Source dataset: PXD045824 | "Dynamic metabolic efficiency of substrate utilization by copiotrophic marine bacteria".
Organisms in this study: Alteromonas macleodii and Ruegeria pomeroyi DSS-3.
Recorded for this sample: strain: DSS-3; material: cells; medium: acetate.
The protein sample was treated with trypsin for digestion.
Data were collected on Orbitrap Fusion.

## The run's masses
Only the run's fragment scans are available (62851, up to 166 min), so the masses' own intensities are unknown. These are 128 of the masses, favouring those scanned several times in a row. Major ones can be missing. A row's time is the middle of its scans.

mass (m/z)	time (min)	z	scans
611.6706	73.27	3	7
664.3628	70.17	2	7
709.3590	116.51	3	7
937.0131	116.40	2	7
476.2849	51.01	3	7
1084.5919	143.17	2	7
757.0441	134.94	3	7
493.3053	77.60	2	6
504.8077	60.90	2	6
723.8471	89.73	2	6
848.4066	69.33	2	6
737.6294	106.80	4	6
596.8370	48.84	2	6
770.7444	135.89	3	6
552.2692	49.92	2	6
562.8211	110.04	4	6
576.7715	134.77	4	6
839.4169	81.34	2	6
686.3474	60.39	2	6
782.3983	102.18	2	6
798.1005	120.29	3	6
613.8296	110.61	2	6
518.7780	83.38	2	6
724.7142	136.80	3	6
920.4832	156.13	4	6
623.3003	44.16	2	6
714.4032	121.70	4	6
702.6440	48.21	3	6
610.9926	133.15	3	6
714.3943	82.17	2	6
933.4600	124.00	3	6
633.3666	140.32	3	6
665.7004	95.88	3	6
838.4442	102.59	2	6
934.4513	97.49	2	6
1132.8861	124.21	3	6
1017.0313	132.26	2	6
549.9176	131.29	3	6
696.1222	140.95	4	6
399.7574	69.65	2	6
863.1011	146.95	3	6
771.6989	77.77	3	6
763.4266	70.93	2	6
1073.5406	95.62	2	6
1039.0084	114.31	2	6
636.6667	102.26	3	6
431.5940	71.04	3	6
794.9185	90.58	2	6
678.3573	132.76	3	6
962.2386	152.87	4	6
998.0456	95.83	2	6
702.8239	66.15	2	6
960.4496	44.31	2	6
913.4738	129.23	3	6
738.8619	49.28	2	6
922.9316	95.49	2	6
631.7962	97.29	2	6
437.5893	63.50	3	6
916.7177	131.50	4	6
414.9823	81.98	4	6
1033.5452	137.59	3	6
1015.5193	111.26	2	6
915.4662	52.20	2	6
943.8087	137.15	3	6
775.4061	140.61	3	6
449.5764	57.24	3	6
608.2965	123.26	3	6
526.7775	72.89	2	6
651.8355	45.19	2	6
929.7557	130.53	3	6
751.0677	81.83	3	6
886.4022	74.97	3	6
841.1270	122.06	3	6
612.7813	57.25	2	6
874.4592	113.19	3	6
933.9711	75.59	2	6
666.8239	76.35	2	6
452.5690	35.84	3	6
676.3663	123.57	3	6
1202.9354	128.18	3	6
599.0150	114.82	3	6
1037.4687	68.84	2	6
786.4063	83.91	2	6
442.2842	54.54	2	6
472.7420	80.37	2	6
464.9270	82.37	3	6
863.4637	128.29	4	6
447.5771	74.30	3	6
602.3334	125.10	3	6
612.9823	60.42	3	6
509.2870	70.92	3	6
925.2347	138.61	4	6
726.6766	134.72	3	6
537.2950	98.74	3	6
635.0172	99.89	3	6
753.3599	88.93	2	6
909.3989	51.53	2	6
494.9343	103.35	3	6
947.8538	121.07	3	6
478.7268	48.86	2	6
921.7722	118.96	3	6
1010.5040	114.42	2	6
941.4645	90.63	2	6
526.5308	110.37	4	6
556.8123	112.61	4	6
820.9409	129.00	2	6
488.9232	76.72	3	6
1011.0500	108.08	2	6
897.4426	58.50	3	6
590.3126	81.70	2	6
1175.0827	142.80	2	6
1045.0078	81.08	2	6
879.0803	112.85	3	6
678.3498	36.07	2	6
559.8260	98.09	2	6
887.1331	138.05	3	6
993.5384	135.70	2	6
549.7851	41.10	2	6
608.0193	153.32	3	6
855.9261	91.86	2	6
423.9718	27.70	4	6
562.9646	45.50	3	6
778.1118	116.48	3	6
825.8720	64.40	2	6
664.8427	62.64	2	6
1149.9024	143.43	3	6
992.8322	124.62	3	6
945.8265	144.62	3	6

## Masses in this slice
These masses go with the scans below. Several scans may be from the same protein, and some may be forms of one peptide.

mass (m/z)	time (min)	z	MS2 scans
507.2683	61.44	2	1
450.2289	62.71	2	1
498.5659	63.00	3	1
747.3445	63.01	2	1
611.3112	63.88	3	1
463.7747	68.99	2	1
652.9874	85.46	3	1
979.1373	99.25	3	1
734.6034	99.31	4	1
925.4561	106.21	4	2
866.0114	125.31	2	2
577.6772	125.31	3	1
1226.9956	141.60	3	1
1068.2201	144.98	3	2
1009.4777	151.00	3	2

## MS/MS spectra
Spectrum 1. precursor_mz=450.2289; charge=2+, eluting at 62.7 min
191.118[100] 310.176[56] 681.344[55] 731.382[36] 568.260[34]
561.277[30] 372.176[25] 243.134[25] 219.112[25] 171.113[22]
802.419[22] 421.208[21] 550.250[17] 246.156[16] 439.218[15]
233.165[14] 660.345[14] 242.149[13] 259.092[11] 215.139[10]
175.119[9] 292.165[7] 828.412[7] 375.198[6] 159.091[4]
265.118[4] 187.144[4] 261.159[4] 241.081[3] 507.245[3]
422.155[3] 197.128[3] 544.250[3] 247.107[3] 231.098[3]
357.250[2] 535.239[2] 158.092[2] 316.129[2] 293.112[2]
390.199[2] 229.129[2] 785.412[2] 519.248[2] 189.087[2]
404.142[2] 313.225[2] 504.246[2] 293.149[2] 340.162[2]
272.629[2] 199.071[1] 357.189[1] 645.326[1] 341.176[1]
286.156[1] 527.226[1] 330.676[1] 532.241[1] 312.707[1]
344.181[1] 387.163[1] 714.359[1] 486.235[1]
Matched peaks:
y2 +YK 310.176
y3 +E 439.218
y4 +E 568.260
y5 +I 681.344
y5²⁺ 341.176
y6 +F 828.412
b2 +AF 219.112
y2-H2O 292.165
y2-NH3 293.149
y3-H2O 421.208
y4-H2O 550.250
a2 191.118
int. IE-CO 215.139
int. EE-CO 231.098
int. FI-CO 233.165
int. EE-H2O 241.081
int. IE 243.134
int. EE 259.092
int. FI 261.159
int. EY-CO 265.118
int. EY 293.112
int. IEE 372.176
int. FIE 390.199
int. EEY-H2O 404.142
int. EEY 422.155
int. FIEE 519.248
int. IEEY 535.239
Sequence: AFIEEYK - 0.99
Protein: Branched-chain amino acid ABC transporter, periplasmic substrate-binding protein (SPO1846, Q5LSC2)

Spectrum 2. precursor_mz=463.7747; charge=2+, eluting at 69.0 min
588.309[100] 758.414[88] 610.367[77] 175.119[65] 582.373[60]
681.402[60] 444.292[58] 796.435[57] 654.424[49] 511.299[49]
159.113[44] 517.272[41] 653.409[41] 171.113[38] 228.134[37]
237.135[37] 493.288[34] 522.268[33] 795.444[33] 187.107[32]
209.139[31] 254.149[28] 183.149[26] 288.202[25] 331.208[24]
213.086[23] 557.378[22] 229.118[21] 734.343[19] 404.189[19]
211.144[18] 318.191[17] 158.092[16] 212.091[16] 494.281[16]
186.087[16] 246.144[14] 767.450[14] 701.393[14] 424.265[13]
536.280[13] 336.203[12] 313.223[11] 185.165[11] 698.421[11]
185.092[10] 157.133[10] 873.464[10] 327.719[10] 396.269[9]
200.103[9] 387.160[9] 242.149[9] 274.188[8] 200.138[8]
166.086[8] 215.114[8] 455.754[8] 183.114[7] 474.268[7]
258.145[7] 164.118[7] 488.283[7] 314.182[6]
Matched peaks:
y2 +NL 246.144
b4 424.265
b5 +S 511.299
b6 +V 610.367
b7 +A 681.402
b8 +N 795.444
y2-H2O 228.134
y2-NH3 229.118
b2-NH3 237.135
b5-H2O 493.288
a4 396.269
a6 582.373
a7 653.409
a8 767.450
int. AVS 258.145
Sequence: RPAVSVANL - 0.99
Protein: 6-aminohexanoate-cyclic-dimer hydrolase (nylA, Q5LQG3)
Probably mixed in: HVVGEPDPLIVGR (3+), giving y1 175.119, y3 331.208, b3 336.203, y4 444.292, b5 522.268, y5 557.378, y6 654.424, b7 734.343

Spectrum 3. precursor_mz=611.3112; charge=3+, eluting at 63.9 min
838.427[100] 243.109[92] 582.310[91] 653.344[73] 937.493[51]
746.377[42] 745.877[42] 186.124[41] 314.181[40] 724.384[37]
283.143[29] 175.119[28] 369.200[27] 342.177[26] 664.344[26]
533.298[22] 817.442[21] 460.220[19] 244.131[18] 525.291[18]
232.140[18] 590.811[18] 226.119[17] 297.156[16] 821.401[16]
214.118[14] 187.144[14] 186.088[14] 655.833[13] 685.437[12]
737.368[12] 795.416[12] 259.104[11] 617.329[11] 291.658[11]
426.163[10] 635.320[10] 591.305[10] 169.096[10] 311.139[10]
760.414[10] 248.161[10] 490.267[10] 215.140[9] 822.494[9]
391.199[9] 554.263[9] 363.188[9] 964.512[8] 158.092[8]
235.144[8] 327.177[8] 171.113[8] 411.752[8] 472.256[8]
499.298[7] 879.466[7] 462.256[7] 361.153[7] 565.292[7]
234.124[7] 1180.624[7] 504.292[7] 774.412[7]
Matched peaks:
y1 +R 175.119
y2 +G 232.140
y3 +H 369.200
y5 +GV 525.291
y6 +G 582.310
y6²⁺ 291.658
y7 +A 653.344
y7²⁺ 327.177
y8 +A 724.384
y9 +N 838.427
y10 +V 937.493
y11²⁺ +K 533.298
y12 +D 1180.624
y12²⁺ 590.811
y13²⁺ +F 664.344
y14²⁺ +Y 745.877
y15²⁺ +V 795.416
b3 +GAN 243.109
b4 +V 342.177
y1-NH3 158.092
y6-NH3²⁺ 283.143
y9-NH3 821.401
y13-NH3²⁺ 655.833
y14-NH3²⁺ 737.368
a4 314.181
int. AN 186.088
int. NV-CO 186.124
int. NV 214.118
int. DK 244.131
int. YF 311.139
int. FDK 391.199
int. YFD 426.163
int. FDKV 490.267
int. YFDK 554.263
y14²⁺ iso1 746.377
Sequence: GANVYFDKVNAAGGVHGR - 0.99
Protein: Branched-chain amino acid ABC transporter, periplasmic substrate-binding protein (SPO1846, Q5LSC2)

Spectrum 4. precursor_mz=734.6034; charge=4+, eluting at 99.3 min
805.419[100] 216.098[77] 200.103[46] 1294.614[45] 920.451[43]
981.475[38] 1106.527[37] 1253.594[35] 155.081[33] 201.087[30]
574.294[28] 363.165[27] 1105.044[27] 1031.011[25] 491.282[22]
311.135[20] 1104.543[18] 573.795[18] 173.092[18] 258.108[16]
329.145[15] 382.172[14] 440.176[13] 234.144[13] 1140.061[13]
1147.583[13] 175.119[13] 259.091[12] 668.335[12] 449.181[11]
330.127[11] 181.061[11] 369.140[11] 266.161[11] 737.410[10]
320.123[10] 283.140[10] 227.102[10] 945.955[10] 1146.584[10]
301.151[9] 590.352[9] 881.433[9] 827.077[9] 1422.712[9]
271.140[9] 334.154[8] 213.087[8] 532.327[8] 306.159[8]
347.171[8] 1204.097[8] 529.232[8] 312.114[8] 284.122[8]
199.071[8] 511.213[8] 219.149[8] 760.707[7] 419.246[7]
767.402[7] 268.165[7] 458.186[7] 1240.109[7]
Matched peaks:
y2 +SK 234.144
y5 +GSL 491.282
y6 +V 590.352
y7 +F 737.410
y12 1294.614
y13 +K 1422.712
y16²⁺ +TTH 881.433
y17²⁺ +E 945.955
y18²⁺ +A 981.475
y19²⁺ +V 1031.011
y20²⁺ +F 1104.543
y21²⁺ +A 1140.061
y23²⁺ +GA 1204.097
b3 +AGA 200.103
b4 +E 329.145
b5 +E 458.186
b4-H2O 311.135
b5-H2O 440.176
b6-H2O 511.213
a4 301.151
int. GAE 258.108
int. AGAA 271.140
int. AEE 330.127
int. GAAF 347.171
y20²⁺ iso1 1105.044
Sequence: AGAEEAGAAFVAETTHKPDETDFVGSLSK - 0.99
Protein: Branched-chain amino acid ABC transporter, periplasmic substrate-binding protein (SPO1846, Q5LSC2)

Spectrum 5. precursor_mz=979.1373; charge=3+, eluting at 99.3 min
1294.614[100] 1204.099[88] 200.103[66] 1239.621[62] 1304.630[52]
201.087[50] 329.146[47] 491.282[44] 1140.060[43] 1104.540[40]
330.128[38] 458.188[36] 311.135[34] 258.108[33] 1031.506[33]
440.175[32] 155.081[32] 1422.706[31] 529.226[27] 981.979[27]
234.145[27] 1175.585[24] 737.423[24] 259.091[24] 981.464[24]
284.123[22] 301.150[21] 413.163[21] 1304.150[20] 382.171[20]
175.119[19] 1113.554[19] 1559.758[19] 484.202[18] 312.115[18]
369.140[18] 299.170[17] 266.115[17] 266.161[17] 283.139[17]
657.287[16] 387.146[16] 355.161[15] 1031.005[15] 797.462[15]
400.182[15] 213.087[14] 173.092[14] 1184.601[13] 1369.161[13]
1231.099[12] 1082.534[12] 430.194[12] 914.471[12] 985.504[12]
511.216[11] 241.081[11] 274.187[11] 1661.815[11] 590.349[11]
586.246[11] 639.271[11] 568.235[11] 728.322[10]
Same neutral mass as scan 4, in a different charge state and at about the same time. Recurring here: that scan's y7, y12, y13, y18²⁺, y19²⁺, y20²⁺, y21²⁺ and y23²⁺.
Matched peaks:
y2 +SK 234.145
y5 +GSL 491.282
y6 +V 590.349
y7 +F 737.423
y10 +ETD 1082.534
y12 +PD 1294.614
y13 +K 1422.706
y14 +H 1559.758
y18²⁺ 981.464
y19²⁺ +V 1031.005
y20²⁺ +F 1104.540
y21²⁺ +A 1140.060
y22²⁺ +A 1175.585
y23²⁺ +G 1204.099
y24²⁺ +A 1239.621
y25²⁺ +E 1304.150
b3 +AGA 200.103
b4 +E 329.146
b5 +E 458.188
b6 +A 529.226
b7 +G 586.246
b8 +A 657.287
b9 +A 728.322
y24-NH3²⁺ 1231.099
b4-H2O 311.135
b5-H2O 440.175
b6-H2O 511.216
b7-H2O 568.235
b8-H2O 639.271
a4 301.150
a5 430.194
int. AE-CO 173.092
int. AE 201.087
int. PD 213.087
int. EE-H2O 241.081
int. GAE 258.108
int. EE 259.091
int. HK 266.161
int. AEE 330.128
y19²⁺ iso1 1031.506
Sequence: AGAEEAGAAFVAETTHKPDETDFVGSLSK - 0.99
Protein: Branched-chain amino acid ABC transporter, periplasmic substrate-binding protein (SPO1846, Q5LSC2)

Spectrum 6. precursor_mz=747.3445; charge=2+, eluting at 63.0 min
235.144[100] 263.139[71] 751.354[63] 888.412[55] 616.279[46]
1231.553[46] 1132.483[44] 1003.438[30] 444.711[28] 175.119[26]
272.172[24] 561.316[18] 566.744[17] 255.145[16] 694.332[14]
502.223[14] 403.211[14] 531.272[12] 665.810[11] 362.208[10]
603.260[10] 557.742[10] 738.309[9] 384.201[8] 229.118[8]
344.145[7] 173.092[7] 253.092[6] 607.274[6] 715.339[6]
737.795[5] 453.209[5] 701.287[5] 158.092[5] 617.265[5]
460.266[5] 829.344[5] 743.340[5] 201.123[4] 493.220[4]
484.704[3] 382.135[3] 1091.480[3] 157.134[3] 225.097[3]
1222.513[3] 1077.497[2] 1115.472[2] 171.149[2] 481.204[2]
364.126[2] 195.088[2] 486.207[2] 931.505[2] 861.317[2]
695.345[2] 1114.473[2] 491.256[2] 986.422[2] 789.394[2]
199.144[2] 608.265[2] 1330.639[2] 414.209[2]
Matched peaks:
y1 +R 175.119
y2 +P 272.172
y3 +M 403.211
y4 +Q 531.272
y5 +Y 694.332
y6 +G 751.354
y7 +H 888.412
y7²⁺ 444.711
y8 +D 1003.438
y8²⁺ 502.223
y9 +E 1132.483
y9²⁺ 566.744
y10 +V 1231.553
y10²⁺ 616.279
y11²⁺ +V 665.810
b2 +YV 263.139
b3 +V 362.208
b4 +E 491.256
b6 +DH 743.340
b9 +GYQ 1091.480
b10 +M 1222.513
y1-NH3 158.092
y2-NH3 255.145
y8-NH3 986.422
y8-H2O²⁺ 493.220
y9-H2O 1114.473
y9-H2O²⁺ 557.742
y10-H2O²⁺ 607.274
a2 235.144
a6 715.339
int. VV-CO 171.149
int. HG 195.088
int. VV 199.144
int. VE-CO 201.123
int. DH-CO 225.097
int. VE 229.118
int. DH 253.092
int. VED 344.145
int. EDH-H2O 364.126
int. EDH 382.135
int. VEDH 481.204
int. HGYQ 486.207
y9-H2O iso1 1115.472
Sequence: YVVEDHGYQMPR - 0.99
Protein: Branched-chain amino acid ABC transporter, periplasmic substrate-binding protein (SPO1846, Q5LSC2)

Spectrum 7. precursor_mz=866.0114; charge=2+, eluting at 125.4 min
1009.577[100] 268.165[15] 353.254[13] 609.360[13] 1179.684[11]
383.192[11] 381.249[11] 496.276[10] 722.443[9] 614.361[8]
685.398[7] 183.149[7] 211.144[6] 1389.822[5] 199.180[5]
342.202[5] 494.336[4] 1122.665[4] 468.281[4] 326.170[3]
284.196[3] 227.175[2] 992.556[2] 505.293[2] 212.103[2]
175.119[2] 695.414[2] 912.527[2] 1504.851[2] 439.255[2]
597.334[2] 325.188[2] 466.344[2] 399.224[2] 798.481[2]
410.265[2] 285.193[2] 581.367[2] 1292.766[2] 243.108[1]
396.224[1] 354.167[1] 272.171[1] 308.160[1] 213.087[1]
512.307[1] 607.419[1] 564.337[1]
Matched peaks:
y1 +R 175.119
y6 614.361
y7 +A 685.398
y8 +I 798.481
y9 +N 912.527
y10 +P 1009.577
y10²⁺ 505.293
y11 +I 1122.665
y12 +G 1179.684
y13 +L 1292.766
y14 +P 1389.822
y14²⁺ 695.414
y15 +D 1504.851
b2 +LI 227.175
b3 +D 342.202
b4 +P 439.255
b6 +LG 609.360
b7 +I 722.443
y6-NH3 597.334
y10-NH3 992.556
a2 199.180
a6 581.367
int. PL-CO 183.149
int. PL 211.144
int. PN 212.103
int. DP 213.087
int. PLG 268.165
int. LGI 284.196
int. IPN 325.188
int. IDP 326.170
int. PLGI 381.249
int. DPLG 383.192
int. PNIA 396.224
Sequence: LIDPLGIPNIAPLSAAR - 0.99
Protein: Branched-chain amino acid ABC transporter, periplasmic substrate-binding protein (SPO1846, Q5LSC2)

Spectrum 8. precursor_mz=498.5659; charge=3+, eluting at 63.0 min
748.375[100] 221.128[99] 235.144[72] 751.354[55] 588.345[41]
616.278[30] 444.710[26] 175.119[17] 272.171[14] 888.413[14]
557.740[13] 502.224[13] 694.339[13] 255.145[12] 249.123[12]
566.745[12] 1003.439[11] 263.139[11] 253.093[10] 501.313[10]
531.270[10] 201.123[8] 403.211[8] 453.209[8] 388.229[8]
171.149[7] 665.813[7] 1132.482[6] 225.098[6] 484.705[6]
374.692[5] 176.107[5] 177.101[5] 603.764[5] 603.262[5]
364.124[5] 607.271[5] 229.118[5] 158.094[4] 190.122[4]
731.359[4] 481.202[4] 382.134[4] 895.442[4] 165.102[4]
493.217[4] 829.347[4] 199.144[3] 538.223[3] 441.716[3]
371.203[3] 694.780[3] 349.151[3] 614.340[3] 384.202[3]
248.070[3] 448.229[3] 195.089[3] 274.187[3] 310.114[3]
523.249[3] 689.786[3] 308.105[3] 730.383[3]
Same neutral mass as scan 6, at another charge and at about the same time. Shared peaks include that scan's y7, y7²⁺, y8, y8²⁺, y9, y9²⁺, y10²⁺ and y11²⁺.
Matched peaks:
y1 +R 175.119
y2 +P 272.171
y3 +M 403.211
y4 +Q 531.270
y5 +Y 694.339
y6 +G 751.354
y7 +H 888.413
y7²⁺ 444.710
y8 +D 1003.439
y8²⁺ 502.224
y9 +E 1132.482
y9²⁺ 566.745
y10²⁺ +V 616.278
y11²⁺ +V 665.813
b2 +YV 263.139
y1-NH3 158.094
y2-NH3 255.145
y8-H2O²⁺ 493.217
y9-H2O²⁺ 557.740
y10-H2O²⁺ 607.271
a2 235.144
int. VV-CO 171.149
int. HG 195.089
int. VV 199.144
int. VE-CO 201.123
int. DH-CO 225.098
int. VE 229.118
int. DH 253.093
int. DHG 310.114
int. GYQ 349.151
int. EDH-H2O 364.124
int. EDH 382.134
int. VEDH 481.202
Sequence: YVVEDHGYQMPR - 0.99
Protein: Branched-chain amino acid ABC transporter, periplasmic substrate-binding protein (SPO1846, Q5LSC2)

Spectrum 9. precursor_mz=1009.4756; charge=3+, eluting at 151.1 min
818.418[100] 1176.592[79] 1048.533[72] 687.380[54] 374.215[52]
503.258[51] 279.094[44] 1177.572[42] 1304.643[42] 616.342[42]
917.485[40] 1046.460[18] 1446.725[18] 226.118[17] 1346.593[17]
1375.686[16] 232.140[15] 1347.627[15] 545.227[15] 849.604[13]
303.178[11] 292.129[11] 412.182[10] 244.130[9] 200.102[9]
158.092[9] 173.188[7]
Matched peaks:
y2 +GR 232.140
y3 +A 303.178
y4 +A 374.215
y5 +E 503.258
y6 +L 616.342
y7 +A 687.380
y8 +M 818.418
y9 +V 917.485
y10 +M 1048.533
y11 +Q 1176.592
y12 +Q 1304.643
y13 +A 1375.686
y14 +A 1446.725
b3 +AAT 244.130
b6 +GED 545.227
b14 1346.593
y1-NH3 158.092
b3-H2O 226.118
b5-H2O 412.182
int. AQ 200.102
int. GYA 292.129
Sequence: AATGEDPQGFAMLGYAAAQQMVMALEAAGR - 0.99
Protein: Branched-chain amino acid ABC transporter, periplasmic substrate-binding protein (SPO1846, Q5LSC2)

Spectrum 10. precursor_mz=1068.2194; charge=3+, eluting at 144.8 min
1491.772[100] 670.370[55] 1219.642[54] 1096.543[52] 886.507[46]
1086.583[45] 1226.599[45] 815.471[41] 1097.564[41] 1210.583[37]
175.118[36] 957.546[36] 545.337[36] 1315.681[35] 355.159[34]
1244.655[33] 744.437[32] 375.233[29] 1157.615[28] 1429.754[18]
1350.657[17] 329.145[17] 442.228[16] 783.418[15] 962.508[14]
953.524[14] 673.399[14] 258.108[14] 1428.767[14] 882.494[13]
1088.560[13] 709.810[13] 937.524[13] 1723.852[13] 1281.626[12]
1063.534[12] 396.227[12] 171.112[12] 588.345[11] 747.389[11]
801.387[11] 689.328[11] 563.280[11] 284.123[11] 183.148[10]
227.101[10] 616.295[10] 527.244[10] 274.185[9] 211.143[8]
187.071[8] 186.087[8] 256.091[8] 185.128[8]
Matched peaks:
y10 1096.543
y11 +N 1210.583
y12 +A 1281.626
y14 +PL 1491.772
b2 +DA 187.071
b3 +A 258.108
b4 +A 329.145
b5 +L 442.228
b8 +LDL 783.418
b9 +V 882.494
b10 +A 953.524
y21-NH3²⁺ 1088.560
y26-H2O²⁺ 1315.681
y28-H2O²⁺ 1428.767
int. GPE 284.123
int. AGPE 355.159
Sequence: DAAALLDLVAGPEAGSFIPLANPVTSYSDSIK - 0.90
Protein: 6-aminohexanoate-cyclic-dimer hydrolase (nylA, Q5LQG3)

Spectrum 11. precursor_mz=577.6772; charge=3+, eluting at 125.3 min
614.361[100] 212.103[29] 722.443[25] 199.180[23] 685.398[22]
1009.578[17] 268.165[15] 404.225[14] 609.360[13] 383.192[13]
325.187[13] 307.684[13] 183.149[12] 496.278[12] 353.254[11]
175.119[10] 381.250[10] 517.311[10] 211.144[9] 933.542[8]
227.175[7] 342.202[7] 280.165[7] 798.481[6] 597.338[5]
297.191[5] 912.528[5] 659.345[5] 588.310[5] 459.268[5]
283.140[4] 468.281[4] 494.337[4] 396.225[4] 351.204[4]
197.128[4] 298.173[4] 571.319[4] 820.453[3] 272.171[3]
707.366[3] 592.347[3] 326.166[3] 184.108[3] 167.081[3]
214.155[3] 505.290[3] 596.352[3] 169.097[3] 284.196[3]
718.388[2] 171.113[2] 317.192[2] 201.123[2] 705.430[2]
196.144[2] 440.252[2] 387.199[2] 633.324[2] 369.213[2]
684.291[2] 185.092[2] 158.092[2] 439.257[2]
The same neutral mass as scan 7, in a different charge state and at about the same time. Recurring here: that scan's b7, y1, y6, y7, y8, y9, y10 and y10²⁺.
Matched peaks:
y1 +R 175.119
y3 +AA 317.192
y4 +S 404.225
y5 +L 517.311
y6 +P 614.361
y6²⁺ 307.684
y7 +A 685.398
y8 +I 798.481
y9 +N 912.528
y10 +P 1009.578
y10²⁺ 505.290
b2 +LI 227.175
b3 +D 342.202
b4 +P 439.257
b6 +LG 609.360
b7 +I 722.443
b9 +PN 933.542
y1-NH3 158.092
y4-NH3 387.199
y6-H2O 596.352
y6-NH3 597.338
a2 199.180
int. AP 169.097
int. LG 171.113
int. PL-CO 183.149
int. PN-CO 184.108
int. LS 201.123
int. PL 211.144
int. PN 212.103
int. PLG 268.165
int. PLS-H2O 280.165
int. LGI 284.196
int. PLS 298.173
int. IPN 325.187
int. APLS 369.213
int. PLGI 381.250
int. DPLG 383.192
int. PNIA 396.225
int. PLSAA 440.252
int. PLGIPN 592.347
Sequence: LIDPLGIPNIAPLSAAR - 0.99
Protein: Branched-chain amino acid ABC transporter, periplasmic substrate-binding protein (SPO1846, Q5LSC2)
Probably mixed in: YAGLEVVDDLAEAVNR (3+), giving y4 459.268, y5 588.310, b6 633.324, y6 659.345

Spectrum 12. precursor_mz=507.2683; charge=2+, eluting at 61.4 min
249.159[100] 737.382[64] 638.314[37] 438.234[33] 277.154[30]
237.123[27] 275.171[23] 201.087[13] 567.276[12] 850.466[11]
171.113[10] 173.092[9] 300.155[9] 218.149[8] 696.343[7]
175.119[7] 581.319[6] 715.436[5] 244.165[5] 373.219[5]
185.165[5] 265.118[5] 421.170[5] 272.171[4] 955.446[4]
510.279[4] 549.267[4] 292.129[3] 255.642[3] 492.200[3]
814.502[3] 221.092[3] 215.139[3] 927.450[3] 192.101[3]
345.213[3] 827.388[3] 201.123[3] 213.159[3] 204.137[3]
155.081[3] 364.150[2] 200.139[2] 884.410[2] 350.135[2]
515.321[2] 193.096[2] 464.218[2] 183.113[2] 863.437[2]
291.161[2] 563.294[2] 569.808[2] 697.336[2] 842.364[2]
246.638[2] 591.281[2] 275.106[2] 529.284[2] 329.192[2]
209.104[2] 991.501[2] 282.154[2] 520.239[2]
Matched peaks:
y2 +AK 218.149
y3 +G 275.171
y4 +Y 438.234
y5 +E 567.276
y6 +A 638.314
y7 +V 737.382
y8 +L 850.466
b2 +YL 277.154
y2-H2O 200.139
y2-NH3 201.123
y5-H2O 549.267
a2 249.159
int. VA 171.113
int. AE-CO 173.092
int. LV-CO 185.165
int. YG-CO 193.096
int. AE 201.087
int. LV 213.159
int. YG 221.092
int. YGA 292.129
int. VAE 300.155
int. EYG 350.135
int. AEY 364.150
int. AEYG 421.170
Sequence: YLVAEYGAK - 0.99
Protein: Branched-chain amino acid ABC transporter, periplasmic substrate-binding protein (SPO1846, Q5LSC2)

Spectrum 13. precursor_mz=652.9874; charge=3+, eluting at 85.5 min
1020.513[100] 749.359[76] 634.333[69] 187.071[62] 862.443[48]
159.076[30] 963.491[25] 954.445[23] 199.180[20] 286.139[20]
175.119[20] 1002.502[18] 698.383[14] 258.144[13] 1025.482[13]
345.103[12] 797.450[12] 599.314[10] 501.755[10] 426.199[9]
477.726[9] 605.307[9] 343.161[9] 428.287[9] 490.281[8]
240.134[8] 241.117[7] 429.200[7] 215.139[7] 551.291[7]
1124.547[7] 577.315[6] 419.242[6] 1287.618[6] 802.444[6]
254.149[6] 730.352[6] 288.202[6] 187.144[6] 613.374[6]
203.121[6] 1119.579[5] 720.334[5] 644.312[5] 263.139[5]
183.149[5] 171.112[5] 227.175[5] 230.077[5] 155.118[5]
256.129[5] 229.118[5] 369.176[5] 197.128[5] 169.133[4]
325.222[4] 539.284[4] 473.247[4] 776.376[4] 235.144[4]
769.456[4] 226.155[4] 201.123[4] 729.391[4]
Matched peaks:
y1 +R 175.119
y3 +LM 419.242
y5 +GE 605.307
y6 +D 720.334
y7²⁺ +H 429.200
y8 +P 954.445
y8²⁺ 477.726
y9 +A 1025.482
y10 +V 1124.547
y11 +Y 1287.618
y11²⁺ 644.312
b2 +LL 227.175
a2 199.180
Sequence: LLDNDVYVAPHDGELMR - 0.99
Protein: 6-aminohexanoate-cyclic-dimer hydrolase (nylA, Q5LQG3)
Probably mixed in: DAVGTLDGSAMLR (2+), giving b2 187.071, b3 286.139, y2 288.202, b4 343.161, y4 490.281, y5 577.315, y6 634.333, y7 749.359, y8 862.443, y9 963.491, y10 1020.513, y11 1119.579

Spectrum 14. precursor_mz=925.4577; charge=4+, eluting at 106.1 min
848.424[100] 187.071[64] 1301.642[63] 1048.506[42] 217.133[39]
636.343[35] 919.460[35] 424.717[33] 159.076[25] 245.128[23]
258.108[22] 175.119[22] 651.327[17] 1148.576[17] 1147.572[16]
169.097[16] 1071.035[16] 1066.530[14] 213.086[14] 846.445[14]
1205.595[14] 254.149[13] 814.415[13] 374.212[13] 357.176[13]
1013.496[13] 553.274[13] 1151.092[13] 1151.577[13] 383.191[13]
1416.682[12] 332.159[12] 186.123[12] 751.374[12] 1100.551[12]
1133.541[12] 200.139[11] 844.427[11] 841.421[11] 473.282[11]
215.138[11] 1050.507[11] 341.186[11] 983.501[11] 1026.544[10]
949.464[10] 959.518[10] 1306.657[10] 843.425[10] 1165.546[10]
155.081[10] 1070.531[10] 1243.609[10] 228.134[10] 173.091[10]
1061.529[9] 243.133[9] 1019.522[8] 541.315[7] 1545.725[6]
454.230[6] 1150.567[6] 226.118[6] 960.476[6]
Matched peaks: none made
Sequence: unassigned

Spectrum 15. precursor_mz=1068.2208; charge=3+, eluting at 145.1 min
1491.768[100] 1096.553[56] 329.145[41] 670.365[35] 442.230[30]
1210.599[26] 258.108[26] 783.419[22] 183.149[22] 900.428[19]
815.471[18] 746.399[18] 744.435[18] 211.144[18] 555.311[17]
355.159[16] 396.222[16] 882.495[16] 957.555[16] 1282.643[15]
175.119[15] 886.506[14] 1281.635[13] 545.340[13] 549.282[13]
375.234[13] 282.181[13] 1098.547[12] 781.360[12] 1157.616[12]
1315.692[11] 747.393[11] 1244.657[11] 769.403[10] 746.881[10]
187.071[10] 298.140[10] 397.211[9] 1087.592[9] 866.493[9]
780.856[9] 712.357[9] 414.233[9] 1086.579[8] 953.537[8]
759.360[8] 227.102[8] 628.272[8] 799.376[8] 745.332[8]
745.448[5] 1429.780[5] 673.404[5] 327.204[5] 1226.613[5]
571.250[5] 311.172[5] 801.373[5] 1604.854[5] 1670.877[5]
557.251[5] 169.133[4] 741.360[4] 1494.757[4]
Same precursor as scan 10 and at about the same time. Shared peaks include scan 10's b5, b8, b9, b10, y10, y11, y12 and y14.
Matched peaks:
y5 549.282
y6 +Y 712.357
y7 +S 799.376
y8 +T 900.428
y10 +PV 1096.553
y11 +N 1210.599
y12 +A 1281.635
y14 +PL 1491.768
y14²⁺ 746.399
y15 +I 1604.854
b2 +DA 187.071
b3 +A 258.108
b4 +A 329.145
b5 +L 442.230
b6 +L 555.311
b8 +DL 783.419
b9 +V 882.495
b10 +A 953.537
y7-H2O 781.360
y26-H2O²⁺ 1315.692
a5 414.233
int. IP-CO 183.149
int. IP 211.144
int. PE 227.102
int. PLA 282.181
int. PEA 298.140
int. NPV 311.172
int. AAAL 327.204
int. AGPE 355.159
int. PLAN 396.222
y12 iso1 1282.643
Sequence: DAAALLDLVAGPEAGSFIPLANPVTSYSDSIK - 0.99
Protein: 6-aminohexanoate-cyclic-dimer hydrolase (nylA, Q5LQG3)

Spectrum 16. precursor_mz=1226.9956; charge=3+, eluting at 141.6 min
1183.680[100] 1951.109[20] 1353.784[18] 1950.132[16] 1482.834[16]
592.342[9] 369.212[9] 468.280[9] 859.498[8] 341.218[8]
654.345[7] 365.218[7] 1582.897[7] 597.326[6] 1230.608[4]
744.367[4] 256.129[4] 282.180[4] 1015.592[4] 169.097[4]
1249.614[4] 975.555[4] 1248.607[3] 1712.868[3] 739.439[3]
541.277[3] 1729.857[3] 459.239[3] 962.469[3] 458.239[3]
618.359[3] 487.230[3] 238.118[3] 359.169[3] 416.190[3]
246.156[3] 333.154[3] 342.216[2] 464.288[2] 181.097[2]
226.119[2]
Matched peaks:
y2 +AR 246.156
y6 618.359
y8 +QI 859.498
y10 +GV 1015.592
y12 +PA 1183.680
y12²⁺ 592.342
y14 +GL 1353.784
y15 +E 1482.834
y20 1950.132
y20²⁺ 975.555
b3 +FNA 333.154
b9 962.469
b12 +TGQ 1248.607
y3-NH3 342.216
b4-H2O 416.190
b5-H2O 487.230
b12-H2O 1230.608
b17-NH3 1712.868
int. AP 169.097
int. QP 226.119
int. PTG-H2O 238.118
int. PTG 256.129
int. PAI 282.180
int. VQI 341.218
int. PFN 359.169
int. PTGL 369.212
int. PFNV 458.239
int. PTGLV 468.280
int. PTGLVE 597.326
b12 iso1 1249.614
Sequence: FNATAPFNVTGQPAITVPTGLVEGLPAGVQIATSLAR - 0.90
Protein: 6-aminohexanoate-cyclic-dimer hydrolase (nylA, Q5LQG3)

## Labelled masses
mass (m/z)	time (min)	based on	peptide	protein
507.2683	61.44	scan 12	YLVAEYGAK	Branched-chain amino acid ABC transporter, periplasmic substrate-binding protein (Q5LSC2)
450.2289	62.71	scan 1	AFIEEYK	Branched-chain amino acid ABC transporter, periplasmic substrate-binding protein (Q5LSC2)
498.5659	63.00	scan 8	YVVEDHGYQMPR	Branched-chain amino acid ABC transporter, periplasmic substrate-binding protein (Q5LSC2)
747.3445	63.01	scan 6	YVVEDHGYQMPR	Branched-chain amino acid ABC transporter, periplasmic substrate-binding protein (Q5LSC2)
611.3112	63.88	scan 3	GANVYFDKVNAAGGVHGR	Branched-chain amino acid ABC transporter, periplasmic substrate-binding protein (Q5LSC2)
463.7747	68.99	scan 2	RPAVSVANL	nylA
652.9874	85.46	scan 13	LLDNDVYVAPHDGELMR	nylA
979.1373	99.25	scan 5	AGAEEAGAAFVAETTHKPDETDFVGSLSK	Branched-chain amino acid ABC transporter, periplasmic substrate-binding protein (Q5LSC2)
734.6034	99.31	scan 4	AGAEEAGAAFVAETTHKPDETDFVGSLSK	Branched-chain amino acid ABC transporter, periplasmic substrate-binding protein (Q5LSC2)
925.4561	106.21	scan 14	unassigned	-
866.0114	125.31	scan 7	LIDPLGIPNIAPLSAAR	Branched-chain amino acid ABC transporter, periplasmic substrate-binding protein (Q5LSC2)
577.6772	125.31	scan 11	LIDPLGIPNIAPLSAAR	Branched-chain amino acid ABC transporter, periplasmic substrate-binding protein (Q5LSC2)
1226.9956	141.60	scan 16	FNATAPFNVTGQPAITVPTGLVEGLPAGVQIATSLAR	nylA
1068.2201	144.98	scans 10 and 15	DAAALLDLVAGPEAGSFIPLANPVTSYSDSIK	nylA
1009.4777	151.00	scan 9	AATGEDPQGFAMLGYAAAQQMVMALEAAGR	Branched-chain amino acid ABC transporter, periplasmic substrate-binding protein (Q5LSC2)

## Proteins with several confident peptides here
- Scans 1, 3, 4, 5, 6, 7, 8, 9, 11 and 12: 7 peptides of Branched-chain amino acid ABC transporter, periplasmic substrate-binding protein (SPO1846, Q5LSC2). These scans cover residues 55-72, 76-87, 119-135, 162-170, 191-219 and 296-332 of its 386 residues.
- Scans 2, 10, 13, 15 and 16: 4 peptides of 6-aminohexanoate-cyclic-dimer hydrolase (nylA, Q5LQG3). These scans cover residues 87-103, 217-248, 414-450 and 471-479 of its 479 residues.